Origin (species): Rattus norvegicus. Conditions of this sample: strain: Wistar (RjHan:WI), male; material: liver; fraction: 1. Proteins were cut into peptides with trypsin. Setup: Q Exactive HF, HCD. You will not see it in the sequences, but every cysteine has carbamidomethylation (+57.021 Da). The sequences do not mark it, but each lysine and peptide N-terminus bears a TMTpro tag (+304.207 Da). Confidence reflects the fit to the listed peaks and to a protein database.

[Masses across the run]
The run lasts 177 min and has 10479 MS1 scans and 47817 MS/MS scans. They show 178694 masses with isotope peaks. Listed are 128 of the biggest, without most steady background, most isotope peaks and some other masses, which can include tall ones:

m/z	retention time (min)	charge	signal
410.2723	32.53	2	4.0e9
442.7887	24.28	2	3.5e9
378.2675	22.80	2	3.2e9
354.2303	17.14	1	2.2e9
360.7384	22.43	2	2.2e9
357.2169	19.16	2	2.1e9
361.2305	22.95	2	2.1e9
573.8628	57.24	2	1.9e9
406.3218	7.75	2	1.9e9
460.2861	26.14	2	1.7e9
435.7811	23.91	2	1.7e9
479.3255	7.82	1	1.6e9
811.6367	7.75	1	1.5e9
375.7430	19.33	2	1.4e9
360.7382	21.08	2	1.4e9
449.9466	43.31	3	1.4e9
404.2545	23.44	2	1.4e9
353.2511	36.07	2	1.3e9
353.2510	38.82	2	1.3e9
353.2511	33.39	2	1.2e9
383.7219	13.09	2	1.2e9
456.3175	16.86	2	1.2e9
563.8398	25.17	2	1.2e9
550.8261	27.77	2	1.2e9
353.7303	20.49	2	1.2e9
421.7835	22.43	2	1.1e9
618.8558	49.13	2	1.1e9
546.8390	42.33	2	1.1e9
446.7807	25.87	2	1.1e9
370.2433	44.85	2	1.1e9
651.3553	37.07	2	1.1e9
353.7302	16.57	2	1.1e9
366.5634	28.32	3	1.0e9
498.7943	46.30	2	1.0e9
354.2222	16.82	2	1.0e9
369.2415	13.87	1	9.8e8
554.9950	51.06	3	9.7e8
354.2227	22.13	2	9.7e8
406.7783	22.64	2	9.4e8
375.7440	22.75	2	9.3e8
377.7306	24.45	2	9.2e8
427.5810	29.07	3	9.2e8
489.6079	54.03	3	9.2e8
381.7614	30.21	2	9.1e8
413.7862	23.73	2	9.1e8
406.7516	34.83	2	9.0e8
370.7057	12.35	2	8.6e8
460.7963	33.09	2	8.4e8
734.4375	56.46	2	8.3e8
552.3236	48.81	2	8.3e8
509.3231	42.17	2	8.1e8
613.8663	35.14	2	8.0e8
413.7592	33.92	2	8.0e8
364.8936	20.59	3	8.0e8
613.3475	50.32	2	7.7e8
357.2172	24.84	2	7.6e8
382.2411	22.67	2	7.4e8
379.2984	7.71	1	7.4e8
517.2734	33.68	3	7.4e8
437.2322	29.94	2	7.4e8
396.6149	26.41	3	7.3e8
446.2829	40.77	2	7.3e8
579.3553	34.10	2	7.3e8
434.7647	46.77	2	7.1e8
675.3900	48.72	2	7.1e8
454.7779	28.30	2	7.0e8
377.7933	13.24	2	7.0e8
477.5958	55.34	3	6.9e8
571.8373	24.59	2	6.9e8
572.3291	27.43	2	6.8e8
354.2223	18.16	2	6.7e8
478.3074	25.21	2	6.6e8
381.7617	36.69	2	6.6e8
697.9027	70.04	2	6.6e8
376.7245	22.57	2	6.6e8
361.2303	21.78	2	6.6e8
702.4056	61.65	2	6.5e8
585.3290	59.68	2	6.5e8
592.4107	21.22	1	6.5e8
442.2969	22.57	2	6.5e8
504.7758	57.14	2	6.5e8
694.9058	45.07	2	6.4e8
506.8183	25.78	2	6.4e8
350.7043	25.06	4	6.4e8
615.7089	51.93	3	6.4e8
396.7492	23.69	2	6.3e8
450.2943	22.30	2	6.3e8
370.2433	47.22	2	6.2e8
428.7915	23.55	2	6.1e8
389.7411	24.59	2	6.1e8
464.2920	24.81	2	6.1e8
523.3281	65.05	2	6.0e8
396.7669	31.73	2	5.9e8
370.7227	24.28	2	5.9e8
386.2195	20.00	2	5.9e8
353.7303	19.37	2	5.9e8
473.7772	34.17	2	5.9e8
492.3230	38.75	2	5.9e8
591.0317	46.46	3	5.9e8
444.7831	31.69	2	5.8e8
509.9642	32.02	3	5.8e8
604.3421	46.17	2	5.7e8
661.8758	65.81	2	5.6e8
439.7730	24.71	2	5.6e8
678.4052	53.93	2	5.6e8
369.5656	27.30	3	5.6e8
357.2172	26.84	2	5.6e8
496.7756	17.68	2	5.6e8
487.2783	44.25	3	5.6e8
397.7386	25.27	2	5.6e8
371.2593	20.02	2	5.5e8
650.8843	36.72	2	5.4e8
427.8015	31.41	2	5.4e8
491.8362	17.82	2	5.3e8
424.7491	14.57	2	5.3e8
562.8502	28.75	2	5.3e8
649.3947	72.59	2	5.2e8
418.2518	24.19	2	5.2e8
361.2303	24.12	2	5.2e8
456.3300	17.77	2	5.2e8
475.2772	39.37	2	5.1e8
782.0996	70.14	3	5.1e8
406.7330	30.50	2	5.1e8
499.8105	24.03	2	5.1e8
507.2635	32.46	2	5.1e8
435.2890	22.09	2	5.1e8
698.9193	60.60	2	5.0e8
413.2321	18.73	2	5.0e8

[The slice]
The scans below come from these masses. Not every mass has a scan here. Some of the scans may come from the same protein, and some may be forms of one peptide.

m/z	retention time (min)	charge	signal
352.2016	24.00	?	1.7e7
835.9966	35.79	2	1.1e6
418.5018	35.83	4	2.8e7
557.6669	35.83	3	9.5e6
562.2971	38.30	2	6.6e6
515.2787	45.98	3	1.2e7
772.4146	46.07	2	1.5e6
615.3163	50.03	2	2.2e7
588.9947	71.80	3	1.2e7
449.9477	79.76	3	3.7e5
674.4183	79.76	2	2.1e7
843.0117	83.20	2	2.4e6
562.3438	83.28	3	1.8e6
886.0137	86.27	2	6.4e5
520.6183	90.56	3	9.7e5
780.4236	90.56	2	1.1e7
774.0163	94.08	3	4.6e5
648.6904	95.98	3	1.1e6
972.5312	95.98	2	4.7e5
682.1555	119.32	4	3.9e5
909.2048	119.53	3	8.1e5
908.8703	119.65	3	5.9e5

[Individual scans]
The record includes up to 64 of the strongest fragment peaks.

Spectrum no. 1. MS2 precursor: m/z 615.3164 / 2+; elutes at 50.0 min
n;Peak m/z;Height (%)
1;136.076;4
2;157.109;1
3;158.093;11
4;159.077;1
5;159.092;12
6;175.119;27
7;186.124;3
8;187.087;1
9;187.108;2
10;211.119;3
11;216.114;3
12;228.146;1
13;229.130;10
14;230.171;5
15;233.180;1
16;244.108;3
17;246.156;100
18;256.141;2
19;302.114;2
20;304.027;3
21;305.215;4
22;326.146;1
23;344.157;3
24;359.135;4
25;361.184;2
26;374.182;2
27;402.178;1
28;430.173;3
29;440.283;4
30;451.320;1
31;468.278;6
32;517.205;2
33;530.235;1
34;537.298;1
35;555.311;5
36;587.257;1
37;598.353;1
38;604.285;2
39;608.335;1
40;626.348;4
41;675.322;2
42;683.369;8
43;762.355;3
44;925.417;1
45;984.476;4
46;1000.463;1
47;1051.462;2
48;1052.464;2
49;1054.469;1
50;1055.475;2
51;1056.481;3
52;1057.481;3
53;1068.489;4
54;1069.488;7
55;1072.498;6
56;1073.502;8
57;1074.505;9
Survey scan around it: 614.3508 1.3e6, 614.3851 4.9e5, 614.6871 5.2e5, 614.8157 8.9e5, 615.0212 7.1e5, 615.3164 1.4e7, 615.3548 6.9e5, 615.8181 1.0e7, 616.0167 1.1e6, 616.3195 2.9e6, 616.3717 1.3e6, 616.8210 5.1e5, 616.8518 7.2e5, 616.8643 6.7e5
Annotation: y1 at 175.119; y2 at 246.156; y3 at 361.184; y5 at 604.285; y6 at 675.322; y7 at 762.355; b1 at 468.278; b2 at 555.311; b3 at 626.348; b4 at 683.369; b6 at 984.476; y1-H2O at 157.109; y1-NH3 at 158.093; y2-H2O at 228.146; y2-NH3 at 229.130; y3-NH3 at 344.157; y4-NH3 at 530.235; y5-NH3 at 587.257; b2-H2O at 537.298; b3-H2O at 608.335; a1 at 440.283; a3 at 598.353; int(SA) at 159.077; int(GW-CO) at 216.114; int(GW) at 244.108; int(WD) at 302.114; int(GWD) at 359.135; int(SAGW) at 402.178; int(AGWD) at 430.173; immonium Y at 136.076; immonium W at 159.092; tag ion at 305.215
Ranking: {"YSAGWDAR": "99%"}

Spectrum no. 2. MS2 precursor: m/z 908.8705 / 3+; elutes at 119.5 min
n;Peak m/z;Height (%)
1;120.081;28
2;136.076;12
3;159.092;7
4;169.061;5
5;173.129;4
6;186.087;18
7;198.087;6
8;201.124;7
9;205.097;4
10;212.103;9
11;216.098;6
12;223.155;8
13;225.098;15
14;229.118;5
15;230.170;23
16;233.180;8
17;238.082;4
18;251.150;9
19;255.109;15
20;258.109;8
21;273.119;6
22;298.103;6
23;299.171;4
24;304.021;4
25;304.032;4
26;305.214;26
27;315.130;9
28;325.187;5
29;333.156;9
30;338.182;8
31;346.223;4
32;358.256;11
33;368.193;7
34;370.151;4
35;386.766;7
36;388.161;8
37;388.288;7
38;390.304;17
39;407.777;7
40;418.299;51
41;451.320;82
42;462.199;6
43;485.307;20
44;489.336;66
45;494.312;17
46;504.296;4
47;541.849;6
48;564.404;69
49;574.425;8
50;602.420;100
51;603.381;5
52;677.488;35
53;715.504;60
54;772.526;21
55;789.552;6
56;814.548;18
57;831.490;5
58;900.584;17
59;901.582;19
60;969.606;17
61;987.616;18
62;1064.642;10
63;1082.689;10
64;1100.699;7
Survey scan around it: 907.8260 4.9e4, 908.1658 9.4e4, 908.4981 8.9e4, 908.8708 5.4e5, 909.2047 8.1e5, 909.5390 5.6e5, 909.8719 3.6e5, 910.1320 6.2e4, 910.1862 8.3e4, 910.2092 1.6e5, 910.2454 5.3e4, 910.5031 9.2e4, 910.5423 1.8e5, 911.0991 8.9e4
Annotation: y1 at 451.320; y2 at 564.404; y3 at 677.488; y4 at 814.548; y4++ at 407.777; y5 at 901.582; y6 at 1064.642; b1 at 418.299; b2 at 489.336; b3 at 602.420; b4 at 715.504; b5 at 772.526; b6 at 900.584; b7 at 987.616; b8 at 1100.699; b7-H2O at 969.606; b8-H2O at 1082.689; a1 at 390.304; a3 at 574.425; int(SL-CO) at 173.129; int(GQ) at 186.087; int(QS-H2O) at 198.087; int(SL) at 201.124; int(FG) at 205.097; int(QS) at 216.098; int(HL-CO) at 223.155; int(SH) at 225.098; int(EV) at 229.118; int(HL) at 251.150; int(GQS-H2O) at 255.109; int(QE) at 258.109; int(GQS) at 273.119; int(IGQ) at 299.171; int(GQE) at 315.130; int(FGQ) at 333.156; int(SHL) at 338.182; int(YSH-H2O) at 370.151; int(YSH) at 388.161; int(FGQE) at 462.199; immonium F at 120.081; immonium Y at 136.076; tag ion at 305.214
Ranking: {"LALIGQSLFGQEVYSHLLK": "99%"}

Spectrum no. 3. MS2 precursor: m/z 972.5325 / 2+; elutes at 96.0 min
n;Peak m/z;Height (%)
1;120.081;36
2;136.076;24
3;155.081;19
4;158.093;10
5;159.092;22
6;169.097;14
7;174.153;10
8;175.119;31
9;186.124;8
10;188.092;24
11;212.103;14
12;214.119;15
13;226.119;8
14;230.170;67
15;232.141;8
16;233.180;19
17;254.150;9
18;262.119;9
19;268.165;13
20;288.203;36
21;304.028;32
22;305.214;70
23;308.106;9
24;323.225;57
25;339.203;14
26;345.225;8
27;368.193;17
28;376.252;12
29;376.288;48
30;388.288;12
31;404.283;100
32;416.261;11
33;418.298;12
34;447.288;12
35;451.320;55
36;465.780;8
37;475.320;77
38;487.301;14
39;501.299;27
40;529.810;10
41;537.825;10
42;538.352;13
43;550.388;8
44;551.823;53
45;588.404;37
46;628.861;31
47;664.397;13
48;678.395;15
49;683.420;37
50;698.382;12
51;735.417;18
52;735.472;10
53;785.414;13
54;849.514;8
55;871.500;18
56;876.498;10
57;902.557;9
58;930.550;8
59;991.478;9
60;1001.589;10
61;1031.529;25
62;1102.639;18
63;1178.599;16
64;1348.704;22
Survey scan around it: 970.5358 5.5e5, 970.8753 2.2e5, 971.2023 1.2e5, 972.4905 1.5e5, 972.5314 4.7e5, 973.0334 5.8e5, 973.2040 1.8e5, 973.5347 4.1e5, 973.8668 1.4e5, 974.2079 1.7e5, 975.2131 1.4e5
Annotation: y1 at 451.320; y2 at 538.352; y3 at 698.382; y4 at 785.414; b1 at 404.283; b2 at 475.320; b3 at 588.404; b4 at 735.472; b6 at 849.514; a1 at 376.288; int(FGG) at 262.119; immonium F at 120.081; immonium Y at 136.076; tag ion at 305.214
Ranking: {"VALFGGFYSCSK": "99%"}

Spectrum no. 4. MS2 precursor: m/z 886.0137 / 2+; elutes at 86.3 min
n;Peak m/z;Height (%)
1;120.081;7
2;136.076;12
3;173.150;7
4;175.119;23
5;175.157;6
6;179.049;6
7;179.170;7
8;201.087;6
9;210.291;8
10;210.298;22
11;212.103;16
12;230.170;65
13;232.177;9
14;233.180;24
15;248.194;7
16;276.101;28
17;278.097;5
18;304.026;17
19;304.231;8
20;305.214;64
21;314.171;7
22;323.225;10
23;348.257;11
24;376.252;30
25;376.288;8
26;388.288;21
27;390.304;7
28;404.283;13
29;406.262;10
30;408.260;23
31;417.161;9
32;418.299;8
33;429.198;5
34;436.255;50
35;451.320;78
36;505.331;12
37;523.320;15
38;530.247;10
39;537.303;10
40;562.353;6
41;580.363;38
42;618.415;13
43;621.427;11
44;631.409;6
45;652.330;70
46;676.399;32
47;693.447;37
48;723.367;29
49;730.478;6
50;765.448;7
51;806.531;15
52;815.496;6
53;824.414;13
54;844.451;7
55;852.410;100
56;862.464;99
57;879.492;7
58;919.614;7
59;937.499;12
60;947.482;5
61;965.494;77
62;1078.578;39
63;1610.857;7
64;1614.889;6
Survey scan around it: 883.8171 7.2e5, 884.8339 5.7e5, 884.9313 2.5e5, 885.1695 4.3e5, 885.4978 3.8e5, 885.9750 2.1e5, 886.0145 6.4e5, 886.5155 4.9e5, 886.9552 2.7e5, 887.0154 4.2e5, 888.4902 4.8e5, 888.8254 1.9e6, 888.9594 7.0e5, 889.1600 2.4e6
Annotation: y1 at 451.320; y2 at 580.363; y3 at 693.447; y4 at 806.531; y5 at 919.614; b1 at 436.255; b2 at 537.303; b3 at 652.330; b4 at 723.367; b5 at 852.410; b6 at 965.494; b7 at 1078.578; y2-H2O at 562.353; b6-H2O at 947.482; a1 at 408.260; a5 at 824.414; a6 at 937.499; int(AE) at 201.087; int(AEL) at 314.171; int(TDAE) at 417.161; int(DAEL) at 429.198; tag ion at 305.214
Ranking: {"MTDAELIIEK": "99%"}

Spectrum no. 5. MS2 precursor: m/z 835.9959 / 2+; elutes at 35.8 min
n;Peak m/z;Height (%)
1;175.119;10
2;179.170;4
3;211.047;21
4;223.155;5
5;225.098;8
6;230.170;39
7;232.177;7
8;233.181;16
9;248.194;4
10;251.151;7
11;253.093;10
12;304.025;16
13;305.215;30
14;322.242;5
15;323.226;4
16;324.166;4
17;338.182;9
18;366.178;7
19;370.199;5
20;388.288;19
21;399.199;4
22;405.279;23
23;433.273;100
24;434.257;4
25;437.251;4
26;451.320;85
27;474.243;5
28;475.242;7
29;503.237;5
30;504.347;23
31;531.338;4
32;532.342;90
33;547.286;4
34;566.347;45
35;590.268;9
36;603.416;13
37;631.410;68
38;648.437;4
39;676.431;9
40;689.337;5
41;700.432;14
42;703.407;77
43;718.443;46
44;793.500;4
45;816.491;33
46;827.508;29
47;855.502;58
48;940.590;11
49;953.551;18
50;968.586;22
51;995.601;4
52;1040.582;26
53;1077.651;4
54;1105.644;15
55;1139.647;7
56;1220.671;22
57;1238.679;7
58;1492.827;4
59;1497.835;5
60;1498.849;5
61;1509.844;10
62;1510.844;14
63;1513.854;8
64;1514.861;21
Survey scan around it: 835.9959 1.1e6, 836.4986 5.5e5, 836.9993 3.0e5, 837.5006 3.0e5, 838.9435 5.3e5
Annotation: y1 at 451.320; y2 at 566.347; y3 at 703.407; y4 at 816.491; y5 at 953.551; y6 at 1040.582; y7 at 1139.647; b1 at 433.273; b2 at 532.342; b3 at 631.410; b4 at 718.443; b5 at 855.502; b6 at 968.586; b7 at 1105.644; b8 at 1220.671; b4-H2O at 700.432; a1 at 405.279; a2 at 504.347; a3 at 603.416; a5 at 827.508; a6 at 940.590; a7 at 1077.651; int(HL-CO) at 223.155; int(SH) at 225.098; int(HL) at 251.151; int(HD) at 253.093; int(VSH) at 324.166; int(SHL) at 338.182; int(LHD) at 366.178; int(VSHL) at 437.251; int(SHLH) at 475.242; int(HLHD) at 503.237; tag ion at 305.215
Ranking: {"QVVSHLHDK": "99%"}

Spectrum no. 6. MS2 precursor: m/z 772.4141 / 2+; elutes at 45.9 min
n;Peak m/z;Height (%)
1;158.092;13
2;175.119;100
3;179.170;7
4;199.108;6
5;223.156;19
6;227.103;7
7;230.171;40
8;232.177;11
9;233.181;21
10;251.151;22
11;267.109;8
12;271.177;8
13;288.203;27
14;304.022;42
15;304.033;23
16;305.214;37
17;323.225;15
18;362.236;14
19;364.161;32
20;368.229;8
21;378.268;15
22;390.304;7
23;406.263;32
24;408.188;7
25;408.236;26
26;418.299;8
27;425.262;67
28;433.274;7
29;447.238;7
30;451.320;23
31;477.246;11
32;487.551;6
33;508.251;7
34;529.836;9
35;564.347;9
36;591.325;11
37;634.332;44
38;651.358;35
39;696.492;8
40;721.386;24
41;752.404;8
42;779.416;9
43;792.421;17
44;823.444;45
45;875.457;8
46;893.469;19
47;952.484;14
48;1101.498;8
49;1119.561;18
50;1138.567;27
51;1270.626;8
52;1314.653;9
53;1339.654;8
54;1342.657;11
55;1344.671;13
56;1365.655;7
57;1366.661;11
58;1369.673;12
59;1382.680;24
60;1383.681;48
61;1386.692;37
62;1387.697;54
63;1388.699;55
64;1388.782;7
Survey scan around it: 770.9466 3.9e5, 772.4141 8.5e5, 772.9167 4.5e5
Annotation: y1 at 175.119; y2 at 288.203; y3 at 425.262; y5 at 651.358; y6 at 752.404; y7 at 823.444; y8 at 952.484; y9 at 1138.567; b1 at 406.263; b3 at 721.386; b4 at 792.421; b5 at 893.469; b7 at 1119.561; y1-NH3 at 158.092; y2-NH3 at 271.177; y3-NH3 at 408.236; y5-NH3 at 634.332; b5-H2O at 875.457; a1 at 378.268; a2 at 564.347; int(TP) at 199.108; int(HI-CO) at 223.156; int(PE) at 227.103; int(HI) at 251.151; int(EH) at 267.109; int(PEH) at 364.161; int(PEHI) at 477.246; tag ion at 305.214
Ranking: {"TWEATPEHIR": "99%"}

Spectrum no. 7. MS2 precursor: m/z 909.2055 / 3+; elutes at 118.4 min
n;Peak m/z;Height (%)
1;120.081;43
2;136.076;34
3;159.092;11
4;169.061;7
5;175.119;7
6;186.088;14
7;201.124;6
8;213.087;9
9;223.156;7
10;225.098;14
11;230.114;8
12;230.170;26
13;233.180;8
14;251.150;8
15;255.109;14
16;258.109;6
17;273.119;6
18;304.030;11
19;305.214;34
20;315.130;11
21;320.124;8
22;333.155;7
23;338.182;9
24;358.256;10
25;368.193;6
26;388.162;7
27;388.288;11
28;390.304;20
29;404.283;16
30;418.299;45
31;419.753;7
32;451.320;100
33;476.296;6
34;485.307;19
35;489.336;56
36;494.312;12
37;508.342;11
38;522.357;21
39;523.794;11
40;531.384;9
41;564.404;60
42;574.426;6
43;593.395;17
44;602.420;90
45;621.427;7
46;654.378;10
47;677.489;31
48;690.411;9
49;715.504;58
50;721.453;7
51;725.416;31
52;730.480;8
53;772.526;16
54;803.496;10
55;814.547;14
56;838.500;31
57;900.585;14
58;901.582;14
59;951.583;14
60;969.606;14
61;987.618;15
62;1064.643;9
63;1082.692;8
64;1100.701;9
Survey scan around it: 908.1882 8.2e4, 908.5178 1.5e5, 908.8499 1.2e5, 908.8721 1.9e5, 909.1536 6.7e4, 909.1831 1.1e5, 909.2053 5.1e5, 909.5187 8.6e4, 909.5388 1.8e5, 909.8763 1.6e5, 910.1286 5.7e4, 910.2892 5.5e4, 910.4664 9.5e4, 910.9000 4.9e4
Annotation: y1 at 451.320; y2 at 564.404; y3 at 677.489; y4 at 814.547; y5 at 901.582; y6 at 1064.643; b1 at 418.299; b2 at 489.336; b3 at 602.420; b4 at 715.504; b5 at 772.526; b6 at 900.585; b7 at 987.618; b8 at 1100.701; b7-H2O at 969.606; b8-H2O at 1082.692; a1 at 390.304; a3 at 574.426; int(GQ) at 186.088; int(SL) at 201.124; int(HL-CO) at 223.156; int(SH) at 225.098; int(QE-CO) at 230.114; int(HL) at 251.150; int(GQS-H2O) at 255.109; int(QE) at 258.109; int(GQS) at 273.119; int(GQE) at 315.130; int(FGQ) at 333.155; int(SHL) at 338.182; int(YSH) at 388.162; immonium F at 120.081; immonium Y at 136.076; tag ion at 305.214
Ranking: {"LALIGQSLFGQEVYSHLLK selected as M+1": "99%"}

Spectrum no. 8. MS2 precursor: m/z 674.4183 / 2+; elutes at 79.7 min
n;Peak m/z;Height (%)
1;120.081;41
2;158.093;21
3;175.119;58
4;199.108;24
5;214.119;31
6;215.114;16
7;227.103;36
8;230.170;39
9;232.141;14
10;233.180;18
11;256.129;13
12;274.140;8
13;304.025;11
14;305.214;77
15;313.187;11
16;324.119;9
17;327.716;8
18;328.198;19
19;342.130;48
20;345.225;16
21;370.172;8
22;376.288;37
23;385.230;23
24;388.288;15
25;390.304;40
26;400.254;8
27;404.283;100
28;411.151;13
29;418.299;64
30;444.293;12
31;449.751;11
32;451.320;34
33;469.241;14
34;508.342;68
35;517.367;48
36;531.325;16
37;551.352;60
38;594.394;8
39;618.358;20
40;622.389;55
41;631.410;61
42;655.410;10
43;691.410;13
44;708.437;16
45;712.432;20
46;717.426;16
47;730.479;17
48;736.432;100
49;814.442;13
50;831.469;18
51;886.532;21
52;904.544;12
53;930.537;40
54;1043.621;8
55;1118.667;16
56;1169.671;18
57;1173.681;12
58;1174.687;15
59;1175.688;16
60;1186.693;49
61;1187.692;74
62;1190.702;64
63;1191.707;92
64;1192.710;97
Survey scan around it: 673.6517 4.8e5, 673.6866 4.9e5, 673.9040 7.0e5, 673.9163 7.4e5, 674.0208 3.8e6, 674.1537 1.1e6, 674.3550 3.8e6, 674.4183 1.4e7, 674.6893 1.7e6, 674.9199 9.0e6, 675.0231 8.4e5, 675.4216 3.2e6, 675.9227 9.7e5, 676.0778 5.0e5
Annotation: y1 at 175.119; y2 at 232.141; y3 at 345.225; y4 at 444.293; y5 at 531.325; y6 at 618.358; y7 at 717.426; y8 at 831.469; y9 at 930.537; b1 at 418.299; b2 at 517.367; b3 at 631.410; b4 at 730.479; b6 at 904.544; y1-NH3 at 158.093; y2-NH3 at 215.114; y3-NH3 at 328.198; y8-NH3 at 814.442; b6-H2O at 886.532; a1 at 390.304; int(VSS-H2O) at 256.129; int(VSS) at 274.140; int(VNV) at 313.187; tag ion at 305.214
Ranking: {"IVNVSSVLGR": "99%"}

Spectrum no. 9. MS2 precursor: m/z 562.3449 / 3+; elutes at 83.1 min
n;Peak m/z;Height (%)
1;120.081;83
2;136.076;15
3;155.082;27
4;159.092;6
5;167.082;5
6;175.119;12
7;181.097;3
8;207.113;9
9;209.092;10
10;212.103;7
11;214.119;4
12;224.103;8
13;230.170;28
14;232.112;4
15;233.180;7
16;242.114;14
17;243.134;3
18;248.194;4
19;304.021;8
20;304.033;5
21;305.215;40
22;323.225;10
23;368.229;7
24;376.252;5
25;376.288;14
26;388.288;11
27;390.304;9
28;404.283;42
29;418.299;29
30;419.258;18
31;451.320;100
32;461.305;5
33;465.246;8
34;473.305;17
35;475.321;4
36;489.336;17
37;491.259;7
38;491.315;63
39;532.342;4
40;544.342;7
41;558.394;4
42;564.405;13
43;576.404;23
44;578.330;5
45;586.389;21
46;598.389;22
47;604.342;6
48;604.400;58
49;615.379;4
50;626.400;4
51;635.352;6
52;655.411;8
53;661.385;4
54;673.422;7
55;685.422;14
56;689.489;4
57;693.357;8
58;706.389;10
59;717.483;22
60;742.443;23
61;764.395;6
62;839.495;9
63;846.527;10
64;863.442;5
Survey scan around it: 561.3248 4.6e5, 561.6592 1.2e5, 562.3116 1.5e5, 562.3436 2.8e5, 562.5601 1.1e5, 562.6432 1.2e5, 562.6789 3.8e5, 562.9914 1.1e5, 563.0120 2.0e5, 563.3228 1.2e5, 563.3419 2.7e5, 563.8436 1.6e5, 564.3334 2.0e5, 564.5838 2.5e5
Annotation: y1 at 451.320; y2 at 598.389; y3 at 685.422; y4 at 742.443; y5 at 839.495; b1 at 404.283; b2 at 491.315; b3 at 604.400; b4 at 717.483; b5 at 846.527; b2-H2O at 473.305; b3-H2O at 586.389; a1 at 376.288; a3 at 576.404; a4 at 689.489; int(PG) at 155.082; int(PGS-H2O) at 224.103; int(PGS) at 242.114; int(IE) at 243.134; immonium F at 120.081; tag ion at 305.215
Ranking: {"VSIIEPGSFK": "99%"}

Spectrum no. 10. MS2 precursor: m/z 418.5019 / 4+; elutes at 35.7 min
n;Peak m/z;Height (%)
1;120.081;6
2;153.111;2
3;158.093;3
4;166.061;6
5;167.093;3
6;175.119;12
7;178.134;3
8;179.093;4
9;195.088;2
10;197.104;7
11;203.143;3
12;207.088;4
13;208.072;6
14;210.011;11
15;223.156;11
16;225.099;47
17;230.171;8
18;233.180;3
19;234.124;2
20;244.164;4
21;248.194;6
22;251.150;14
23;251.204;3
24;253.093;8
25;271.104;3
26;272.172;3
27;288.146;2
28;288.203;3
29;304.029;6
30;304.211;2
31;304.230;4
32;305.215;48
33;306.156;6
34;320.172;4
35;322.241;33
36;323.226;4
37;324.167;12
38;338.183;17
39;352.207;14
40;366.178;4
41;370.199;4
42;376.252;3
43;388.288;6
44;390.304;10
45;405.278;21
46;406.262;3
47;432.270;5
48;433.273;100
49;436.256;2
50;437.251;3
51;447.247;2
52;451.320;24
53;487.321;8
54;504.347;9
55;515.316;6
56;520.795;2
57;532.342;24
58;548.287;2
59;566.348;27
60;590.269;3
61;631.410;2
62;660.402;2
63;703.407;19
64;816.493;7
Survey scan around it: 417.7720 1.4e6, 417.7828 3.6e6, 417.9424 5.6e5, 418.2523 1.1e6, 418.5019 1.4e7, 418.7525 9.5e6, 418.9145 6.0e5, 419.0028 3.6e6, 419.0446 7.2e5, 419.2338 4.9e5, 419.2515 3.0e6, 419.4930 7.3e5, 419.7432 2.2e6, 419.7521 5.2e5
The same neutral mass as scan 5, in a different charge state and at about the same time. Recurring here: scan 5's b1, b2, b3, y1, y2, y3 and y4.
Annotation: y1 at 451.320; y2 at 566.348; y3 at 703.407; y3++ at 352.207; y4 at 816.493; y6++ at 520.795; b1 at 433.273; b2 at 532.342; b3 at 631.410; b2-NH3 at 515.316; a1 at 405.278; a2 at 504.347; int(SH-CO) at 197.104; int(SH-H2O) at 207.088; int(HL-CO) at 223.156; int(SH) at 225.099; int(HL) at 251.150; int(HD) at 253.093; int(VSH-H2O) at 306.156; int(SHL-H2O) at 320.172; int(VSH) at 324.167; int(SHL) at 338.183; int(LHD) at 366.178; int(VSHL) at 437.251; tag ion at 305.215
Ranking: {"QVVSHLHDK": "99%"}

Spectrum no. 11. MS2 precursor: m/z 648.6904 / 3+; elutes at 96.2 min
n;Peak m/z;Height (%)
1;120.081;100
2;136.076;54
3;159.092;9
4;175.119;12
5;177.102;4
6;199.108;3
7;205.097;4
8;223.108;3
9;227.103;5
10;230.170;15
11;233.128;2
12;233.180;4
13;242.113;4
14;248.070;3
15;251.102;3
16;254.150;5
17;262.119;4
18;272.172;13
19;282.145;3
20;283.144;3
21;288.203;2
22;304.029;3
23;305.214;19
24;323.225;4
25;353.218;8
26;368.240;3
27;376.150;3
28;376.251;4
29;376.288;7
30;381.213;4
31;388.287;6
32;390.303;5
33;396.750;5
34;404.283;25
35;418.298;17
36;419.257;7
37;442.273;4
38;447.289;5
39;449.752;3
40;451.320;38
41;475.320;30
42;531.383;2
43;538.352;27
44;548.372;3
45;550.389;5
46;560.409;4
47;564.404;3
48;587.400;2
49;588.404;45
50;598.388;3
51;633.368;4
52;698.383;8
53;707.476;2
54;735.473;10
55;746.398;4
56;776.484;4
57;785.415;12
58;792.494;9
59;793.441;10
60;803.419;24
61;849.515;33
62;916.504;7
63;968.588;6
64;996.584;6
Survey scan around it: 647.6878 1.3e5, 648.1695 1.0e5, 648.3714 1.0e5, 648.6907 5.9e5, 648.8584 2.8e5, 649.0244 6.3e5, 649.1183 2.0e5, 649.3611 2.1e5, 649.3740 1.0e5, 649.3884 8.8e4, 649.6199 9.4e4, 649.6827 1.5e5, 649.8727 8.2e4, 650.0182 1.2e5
The same neutral mass as scan 3, at another charge and at about the same time. The peaks in common include that scan's b2, b3, b4, b6, y1, y2, y3 and y4.
Annotation: y1 at 451.320; y2 at 538.352; y3 at 698.383; y4 at 785.415; b1 at 404.283; b2 at 475.320; b3 at 588.404; b4 at 735.473; b5 at 792.494; b6 at 849.515; b7 at 996.584; a1 at 376.288; a3 at 560.409; a4 at 707.476; a7 at 968.588; int(FG-CO) at 177.102; int(FG) at 205.097; int(YS-CO) at 223.108; int(SC) at 248.070; int(YS) at 251.102; int(FGG) at 262.119; immonium F at 120.081; immonium Y at 136.076; tag ion at 305.214
Ranking: {"VALFGGFYSCSK": "99%"}

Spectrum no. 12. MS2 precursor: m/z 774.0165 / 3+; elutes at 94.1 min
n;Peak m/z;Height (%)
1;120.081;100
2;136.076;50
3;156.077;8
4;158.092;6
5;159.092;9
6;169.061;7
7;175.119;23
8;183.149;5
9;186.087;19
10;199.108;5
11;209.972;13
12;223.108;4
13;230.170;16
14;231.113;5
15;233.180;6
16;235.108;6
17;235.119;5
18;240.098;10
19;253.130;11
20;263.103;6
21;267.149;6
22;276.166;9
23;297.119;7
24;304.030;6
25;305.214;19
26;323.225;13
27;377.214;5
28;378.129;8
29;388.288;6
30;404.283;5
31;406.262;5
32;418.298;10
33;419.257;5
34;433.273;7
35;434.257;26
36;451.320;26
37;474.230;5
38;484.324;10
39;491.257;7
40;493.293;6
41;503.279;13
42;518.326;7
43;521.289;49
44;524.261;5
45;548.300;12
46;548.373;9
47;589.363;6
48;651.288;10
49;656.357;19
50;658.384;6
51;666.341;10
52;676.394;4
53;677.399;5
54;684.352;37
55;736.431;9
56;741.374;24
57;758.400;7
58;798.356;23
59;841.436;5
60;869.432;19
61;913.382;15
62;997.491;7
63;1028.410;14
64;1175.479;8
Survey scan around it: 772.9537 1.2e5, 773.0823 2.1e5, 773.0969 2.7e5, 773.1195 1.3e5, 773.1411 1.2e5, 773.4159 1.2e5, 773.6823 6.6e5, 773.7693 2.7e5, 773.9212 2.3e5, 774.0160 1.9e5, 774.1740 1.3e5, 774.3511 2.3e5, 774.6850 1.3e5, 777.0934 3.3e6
Annotation: y1 at 175.119; y2 at 276.166; y3 at 377.214; y4 at 491.257; y5 at 651.288; y6 at 798.356; y7 at 913.382; y8 at 1028.410; y9 at 1175.479; b1 at 434.257; b2 at 521.289; b3 at 684.352; b4 at 741.374; b5 at 869.432; b6 at 997.491; y1-NH3 at 158.092; y4-NH3 at 474.230; b2-H2O at 503.279; b3-H2O at 666.341; a1 at 406.262; a2 at 493.293; a3 at 656.357; a5 at 841.436; int(GQ) at 186.087; int(FD-CO) at 235.108; int(FD) at 263.103; int(FDD) at 378.129; immonium F at 120.081; immonium Y at 136.076; tag ion at 305.214
Ranking: {"ESYGQQFFDDFCNTTR selected as M+1": "99%"}

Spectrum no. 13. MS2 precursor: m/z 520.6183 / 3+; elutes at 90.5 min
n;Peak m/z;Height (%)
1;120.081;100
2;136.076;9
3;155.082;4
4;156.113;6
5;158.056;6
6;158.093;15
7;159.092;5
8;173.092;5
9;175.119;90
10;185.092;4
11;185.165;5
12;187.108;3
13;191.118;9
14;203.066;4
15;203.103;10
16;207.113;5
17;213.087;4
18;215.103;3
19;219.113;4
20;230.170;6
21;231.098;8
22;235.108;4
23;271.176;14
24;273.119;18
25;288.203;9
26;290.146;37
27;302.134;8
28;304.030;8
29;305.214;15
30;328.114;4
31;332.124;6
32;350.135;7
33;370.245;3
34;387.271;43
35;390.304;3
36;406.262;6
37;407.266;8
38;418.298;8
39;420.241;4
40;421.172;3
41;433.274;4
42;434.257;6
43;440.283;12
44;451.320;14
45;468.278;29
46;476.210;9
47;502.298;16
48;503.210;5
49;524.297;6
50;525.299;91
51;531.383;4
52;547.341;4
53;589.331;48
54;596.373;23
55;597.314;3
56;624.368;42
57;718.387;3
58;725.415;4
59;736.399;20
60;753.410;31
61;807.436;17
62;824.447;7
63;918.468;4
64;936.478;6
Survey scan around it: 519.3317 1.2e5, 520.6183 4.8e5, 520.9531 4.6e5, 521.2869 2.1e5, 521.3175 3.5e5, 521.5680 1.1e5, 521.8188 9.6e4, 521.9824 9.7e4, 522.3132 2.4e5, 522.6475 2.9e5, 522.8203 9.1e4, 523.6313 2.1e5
Annotation: y1 at 175.119; y2 at 288.203; y3 at 387.271; y4 at 502.298; y5 at 589.331; y6 at 736.399; y7 at 807.436; y8 at 936.478; b1 at 468.278; b2 at 525.299; b3 at 624.368; b4 at 753.410; b5 at 824.447; y1-NH3 at 158.093; y2-NH3 at 271.176; y3-NH3 at 370.245; y6-H2O at 718.387; y8-H2O at 918.468; a1 at 440.283; a3 at 596.373; a4 at 725.415; int(DV-CO) at 187.108; int(AF-CO) at 191.118; int(SD) at 203.066; int(FS-CO) at 207.113; int(DV) at 215.103; int(AF) at 219.113; int(FS) at 235.108; int(SDV) at 302.134; int(FSD-H2O) at 332.124; int(FSD) at 350.135; int(AFSD) at 421.172; immonium F at 120.081; immonium Y at 136.076; tag ion at 305.214
Ranking: {"YGVEAFSDVLR": "99%"}

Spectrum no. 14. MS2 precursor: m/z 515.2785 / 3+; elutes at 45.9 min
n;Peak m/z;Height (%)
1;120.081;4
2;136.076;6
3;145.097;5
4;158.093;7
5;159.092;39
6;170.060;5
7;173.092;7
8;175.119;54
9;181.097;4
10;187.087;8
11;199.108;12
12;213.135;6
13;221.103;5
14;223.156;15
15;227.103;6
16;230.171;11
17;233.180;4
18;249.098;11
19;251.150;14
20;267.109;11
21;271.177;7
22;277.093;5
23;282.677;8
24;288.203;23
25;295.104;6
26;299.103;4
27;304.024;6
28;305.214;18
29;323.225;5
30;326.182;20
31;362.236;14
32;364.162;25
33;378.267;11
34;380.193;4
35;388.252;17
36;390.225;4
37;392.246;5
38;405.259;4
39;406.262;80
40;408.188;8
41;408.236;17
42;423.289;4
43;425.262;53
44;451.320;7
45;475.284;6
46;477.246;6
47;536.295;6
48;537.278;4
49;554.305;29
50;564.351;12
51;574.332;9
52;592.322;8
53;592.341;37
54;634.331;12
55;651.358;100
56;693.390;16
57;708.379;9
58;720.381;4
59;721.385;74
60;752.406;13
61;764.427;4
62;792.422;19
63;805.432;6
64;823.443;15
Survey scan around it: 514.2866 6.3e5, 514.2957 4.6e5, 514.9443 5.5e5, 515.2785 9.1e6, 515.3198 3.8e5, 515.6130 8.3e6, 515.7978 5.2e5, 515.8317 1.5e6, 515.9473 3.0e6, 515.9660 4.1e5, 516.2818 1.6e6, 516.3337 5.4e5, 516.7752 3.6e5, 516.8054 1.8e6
The same neutral mass as scan 6, in a different charge state and at about the same time. The peaks in common include scan 6's b3, b4, y1, y2, y3, y5, y6 and y7.
Annotation: y1 at 175.119; y2 at 288.203; y3 at 425.262; y3++ at 213.135; y4 at 554.305; y5 at 651.358; y5++ at 326.182; y6 at 752.406; y7 at 823.443; y9+++ at 380.193; b1 at 406.262; b2 at 592.341; b3 at 721.385; b4 at 792.422; y1-NH3 at 158.093; y2-NH3 at 271.177; y3-NH3 at 408.236; y4-H2O at 536.295; y4-NH3 at 537.278; y5-NH3 at 634.331; y7-H2O at 805.432; b2-H2O at 574.332; a1 at 378.267; a2 at 564.351; a3 at 693.390; a4 at 764.427; int(AT-CO) at 145.097; int(AT) at 173.092; int(TP-H2O) at 181.097; int(TP) at 199.108; int(HI-CO) at 223.156; int(PE) at 227.103; int(EH-H2O) at 249.098; int(HI) at 251.150; int(EH) at 267.109; int(PEH) at 364.162; int(PEHI) at 477.246; immonium W at 159.092; tag ion at 305.214
Ranking: {"TWEATPEHIR": "99%"}

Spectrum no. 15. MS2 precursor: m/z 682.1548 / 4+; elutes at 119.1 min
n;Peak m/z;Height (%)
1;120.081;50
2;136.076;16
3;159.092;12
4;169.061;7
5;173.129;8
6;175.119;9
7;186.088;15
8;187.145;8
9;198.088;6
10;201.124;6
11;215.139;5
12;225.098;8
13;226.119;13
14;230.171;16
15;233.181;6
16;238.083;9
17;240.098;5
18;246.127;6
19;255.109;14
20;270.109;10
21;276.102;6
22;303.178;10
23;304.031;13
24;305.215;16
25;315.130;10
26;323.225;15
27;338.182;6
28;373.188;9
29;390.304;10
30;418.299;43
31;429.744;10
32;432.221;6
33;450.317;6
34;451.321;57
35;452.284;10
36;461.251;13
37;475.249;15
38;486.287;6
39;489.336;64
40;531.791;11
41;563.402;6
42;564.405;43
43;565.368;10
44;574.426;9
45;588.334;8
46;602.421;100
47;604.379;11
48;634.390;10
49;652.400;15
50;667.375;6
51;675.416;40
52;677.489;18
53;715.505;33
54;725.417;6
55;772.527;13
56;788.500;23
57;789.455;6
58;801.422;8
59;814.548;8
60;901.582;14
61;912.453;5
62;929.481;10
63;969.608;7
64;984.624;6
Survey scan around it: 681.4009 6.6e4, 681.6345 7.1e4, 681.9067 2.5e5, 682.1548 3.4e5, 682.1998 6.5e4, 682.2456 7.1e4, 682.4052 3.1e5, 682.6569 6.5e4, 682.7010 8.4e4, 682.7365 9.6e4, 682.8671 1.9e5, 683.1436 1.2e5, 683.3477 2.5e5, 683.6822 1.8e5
Annotation: y1 at 451.321; y2 at 564.405; y3 at 677.489; y4 at 814.548; y5 at 901.582; b1 at 418.299; b2 at 489.336; b3 at 602.421; b4 at 715.505; b5 at 772.527; b7-H2O at 969.608; a1 at 390.304; a3 at 574.426; int(SL-CO) at 173.129; int(GQ) at 186.088; int(SL) at 201.124; int(SH) at 225.098; int(GQE) at 315.130; int(SHL) at 338.182; immonium F at 120.081; immonium Y at 136.076; tag ion at 305.215
Ranking: {"LALIGQSLFGQEVYSHLLK selected as M+1": "99%"}

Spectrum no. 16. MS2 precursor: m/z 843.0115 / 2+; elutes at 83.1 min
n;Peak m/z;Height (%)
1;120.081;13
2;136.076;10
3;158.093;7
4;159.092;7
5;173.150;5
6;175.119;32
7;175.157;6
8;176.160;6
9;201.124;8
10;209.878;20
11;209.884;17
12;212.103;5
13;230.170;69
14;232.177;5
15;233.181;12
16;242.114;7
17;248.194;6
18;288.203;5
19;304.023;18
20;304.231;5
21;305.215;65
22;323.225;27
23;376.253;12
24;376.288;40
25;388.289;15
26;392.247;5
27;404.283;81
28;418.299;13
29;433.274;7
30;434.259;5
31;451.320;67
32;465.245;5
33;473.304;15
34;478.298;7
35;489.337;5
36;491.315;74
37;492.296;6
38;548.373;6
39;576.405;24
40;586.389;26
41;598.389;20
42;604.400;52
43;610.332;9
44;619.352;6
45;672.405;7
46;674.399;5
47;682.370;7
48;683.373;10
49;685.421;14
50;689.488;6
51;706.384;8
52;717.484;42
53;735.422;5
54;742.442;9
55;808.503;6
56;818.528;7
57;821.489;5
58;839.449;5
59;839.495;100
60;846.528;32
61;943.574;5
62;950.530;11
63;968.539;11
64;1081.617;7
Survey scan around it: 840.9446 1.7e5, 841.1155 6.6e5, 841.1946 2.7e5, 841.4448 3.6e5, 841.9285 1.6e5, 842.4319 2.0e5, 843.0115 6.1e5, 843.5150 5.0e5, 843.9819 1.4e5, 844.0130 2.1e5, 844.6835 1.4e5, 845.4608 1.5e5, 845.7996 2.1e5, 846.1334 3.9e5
Same neutral mass as scan 9, in a different charge state and at about the same time. The peaks in common include scan 9's b3, b4, b5, y1, y2, y3, y4 and y5.
Annotation: y1 at 451.320; y2 at 598.389; y3 at 685.421; y4 at 742.442; y5 at 839.495; y6 at 968.539; y7 at 1081.617; b1 at 404.283; b2 at 491.315; b3 at 604.400; b4 at 717.484; b5 at 846.528; b6 at 943.574; y5-H2O at 821.489; y6-H2O at 950.530; b2-H2O at 473.304; b3-H2O at 586.389; a1 at 376.288; a3 at 576.405; a4 at 689.488; a5 at 818.528; int(SI) at 201.124; int(PGS) at 242.114; immonium F at 120.081; tag ion at 305.215
Ranking: {"VSIIEPGSFK": "99%"}

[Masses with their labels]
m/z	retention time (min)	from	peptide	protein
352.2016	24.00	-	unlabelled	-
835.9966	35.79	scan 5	QVVSHLHDK	Hsd17b6
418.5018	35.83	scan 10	QVVSHLHDK	Hsd17b6
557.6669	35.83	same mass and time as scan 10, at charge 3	QVVSHLHDK	Hsd17b6
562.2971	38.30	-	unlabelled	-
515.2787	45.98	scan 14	TWEATPEHIR	Hsd17b6
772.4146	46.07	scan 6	TWEATPEHIR	Hsd17b6
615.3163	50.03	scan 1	YSAGWDAR	Hsd17b6
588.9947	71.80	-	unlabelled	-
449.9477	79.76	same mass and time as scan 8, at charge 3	IVNVSSVLGR	Hsd17b6
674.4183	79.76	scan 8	IVNVSSVLGR	Hsd17b6
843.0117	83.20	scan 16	VSIIEPGSFK	Hsd17b6
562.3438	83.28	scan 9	VSIIEPGSFK	Hsd17b6
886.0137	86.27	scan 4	MTDAELIIEK	Hsd17b6
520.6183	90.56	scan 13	YGVEAFSDVLR	Hsd17b6
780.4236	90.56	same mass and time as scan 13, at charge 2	YGVEAFSDVLR	Hsd17b6
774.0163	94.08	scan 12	ESYGQQFFDDFCNTTR selected as M+1	Hsd17b6
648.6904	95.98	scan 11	VALFGGFYSCSK	Hsd17b6
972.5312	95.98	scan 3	VALFGGFYSCSK	Hsd17b6
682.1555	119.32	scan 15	LALIGQSLFGQEVYSHLLK selected as M+1	Aldh1l2
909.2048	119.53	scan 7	LALIGQSLFGQEVYSHLLK selected as M+1	Aldh1l2
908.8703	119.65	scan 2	LALIGQSLFGQEVYSHLLK	Aldh1l2

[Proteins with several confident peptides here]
- Scans 1, 3, 4, 5, 6, 8, 9, 10, 11, 12, 13, 14 and 16: 9 peptides of 17-beta-hydroxysteroid dehydrogenase type 6 (Hsd17b6, O54753). These scans cover residues 22-30, 159-191, 201-210, 213-222, 226-251 and 281-288 of its 317 residues.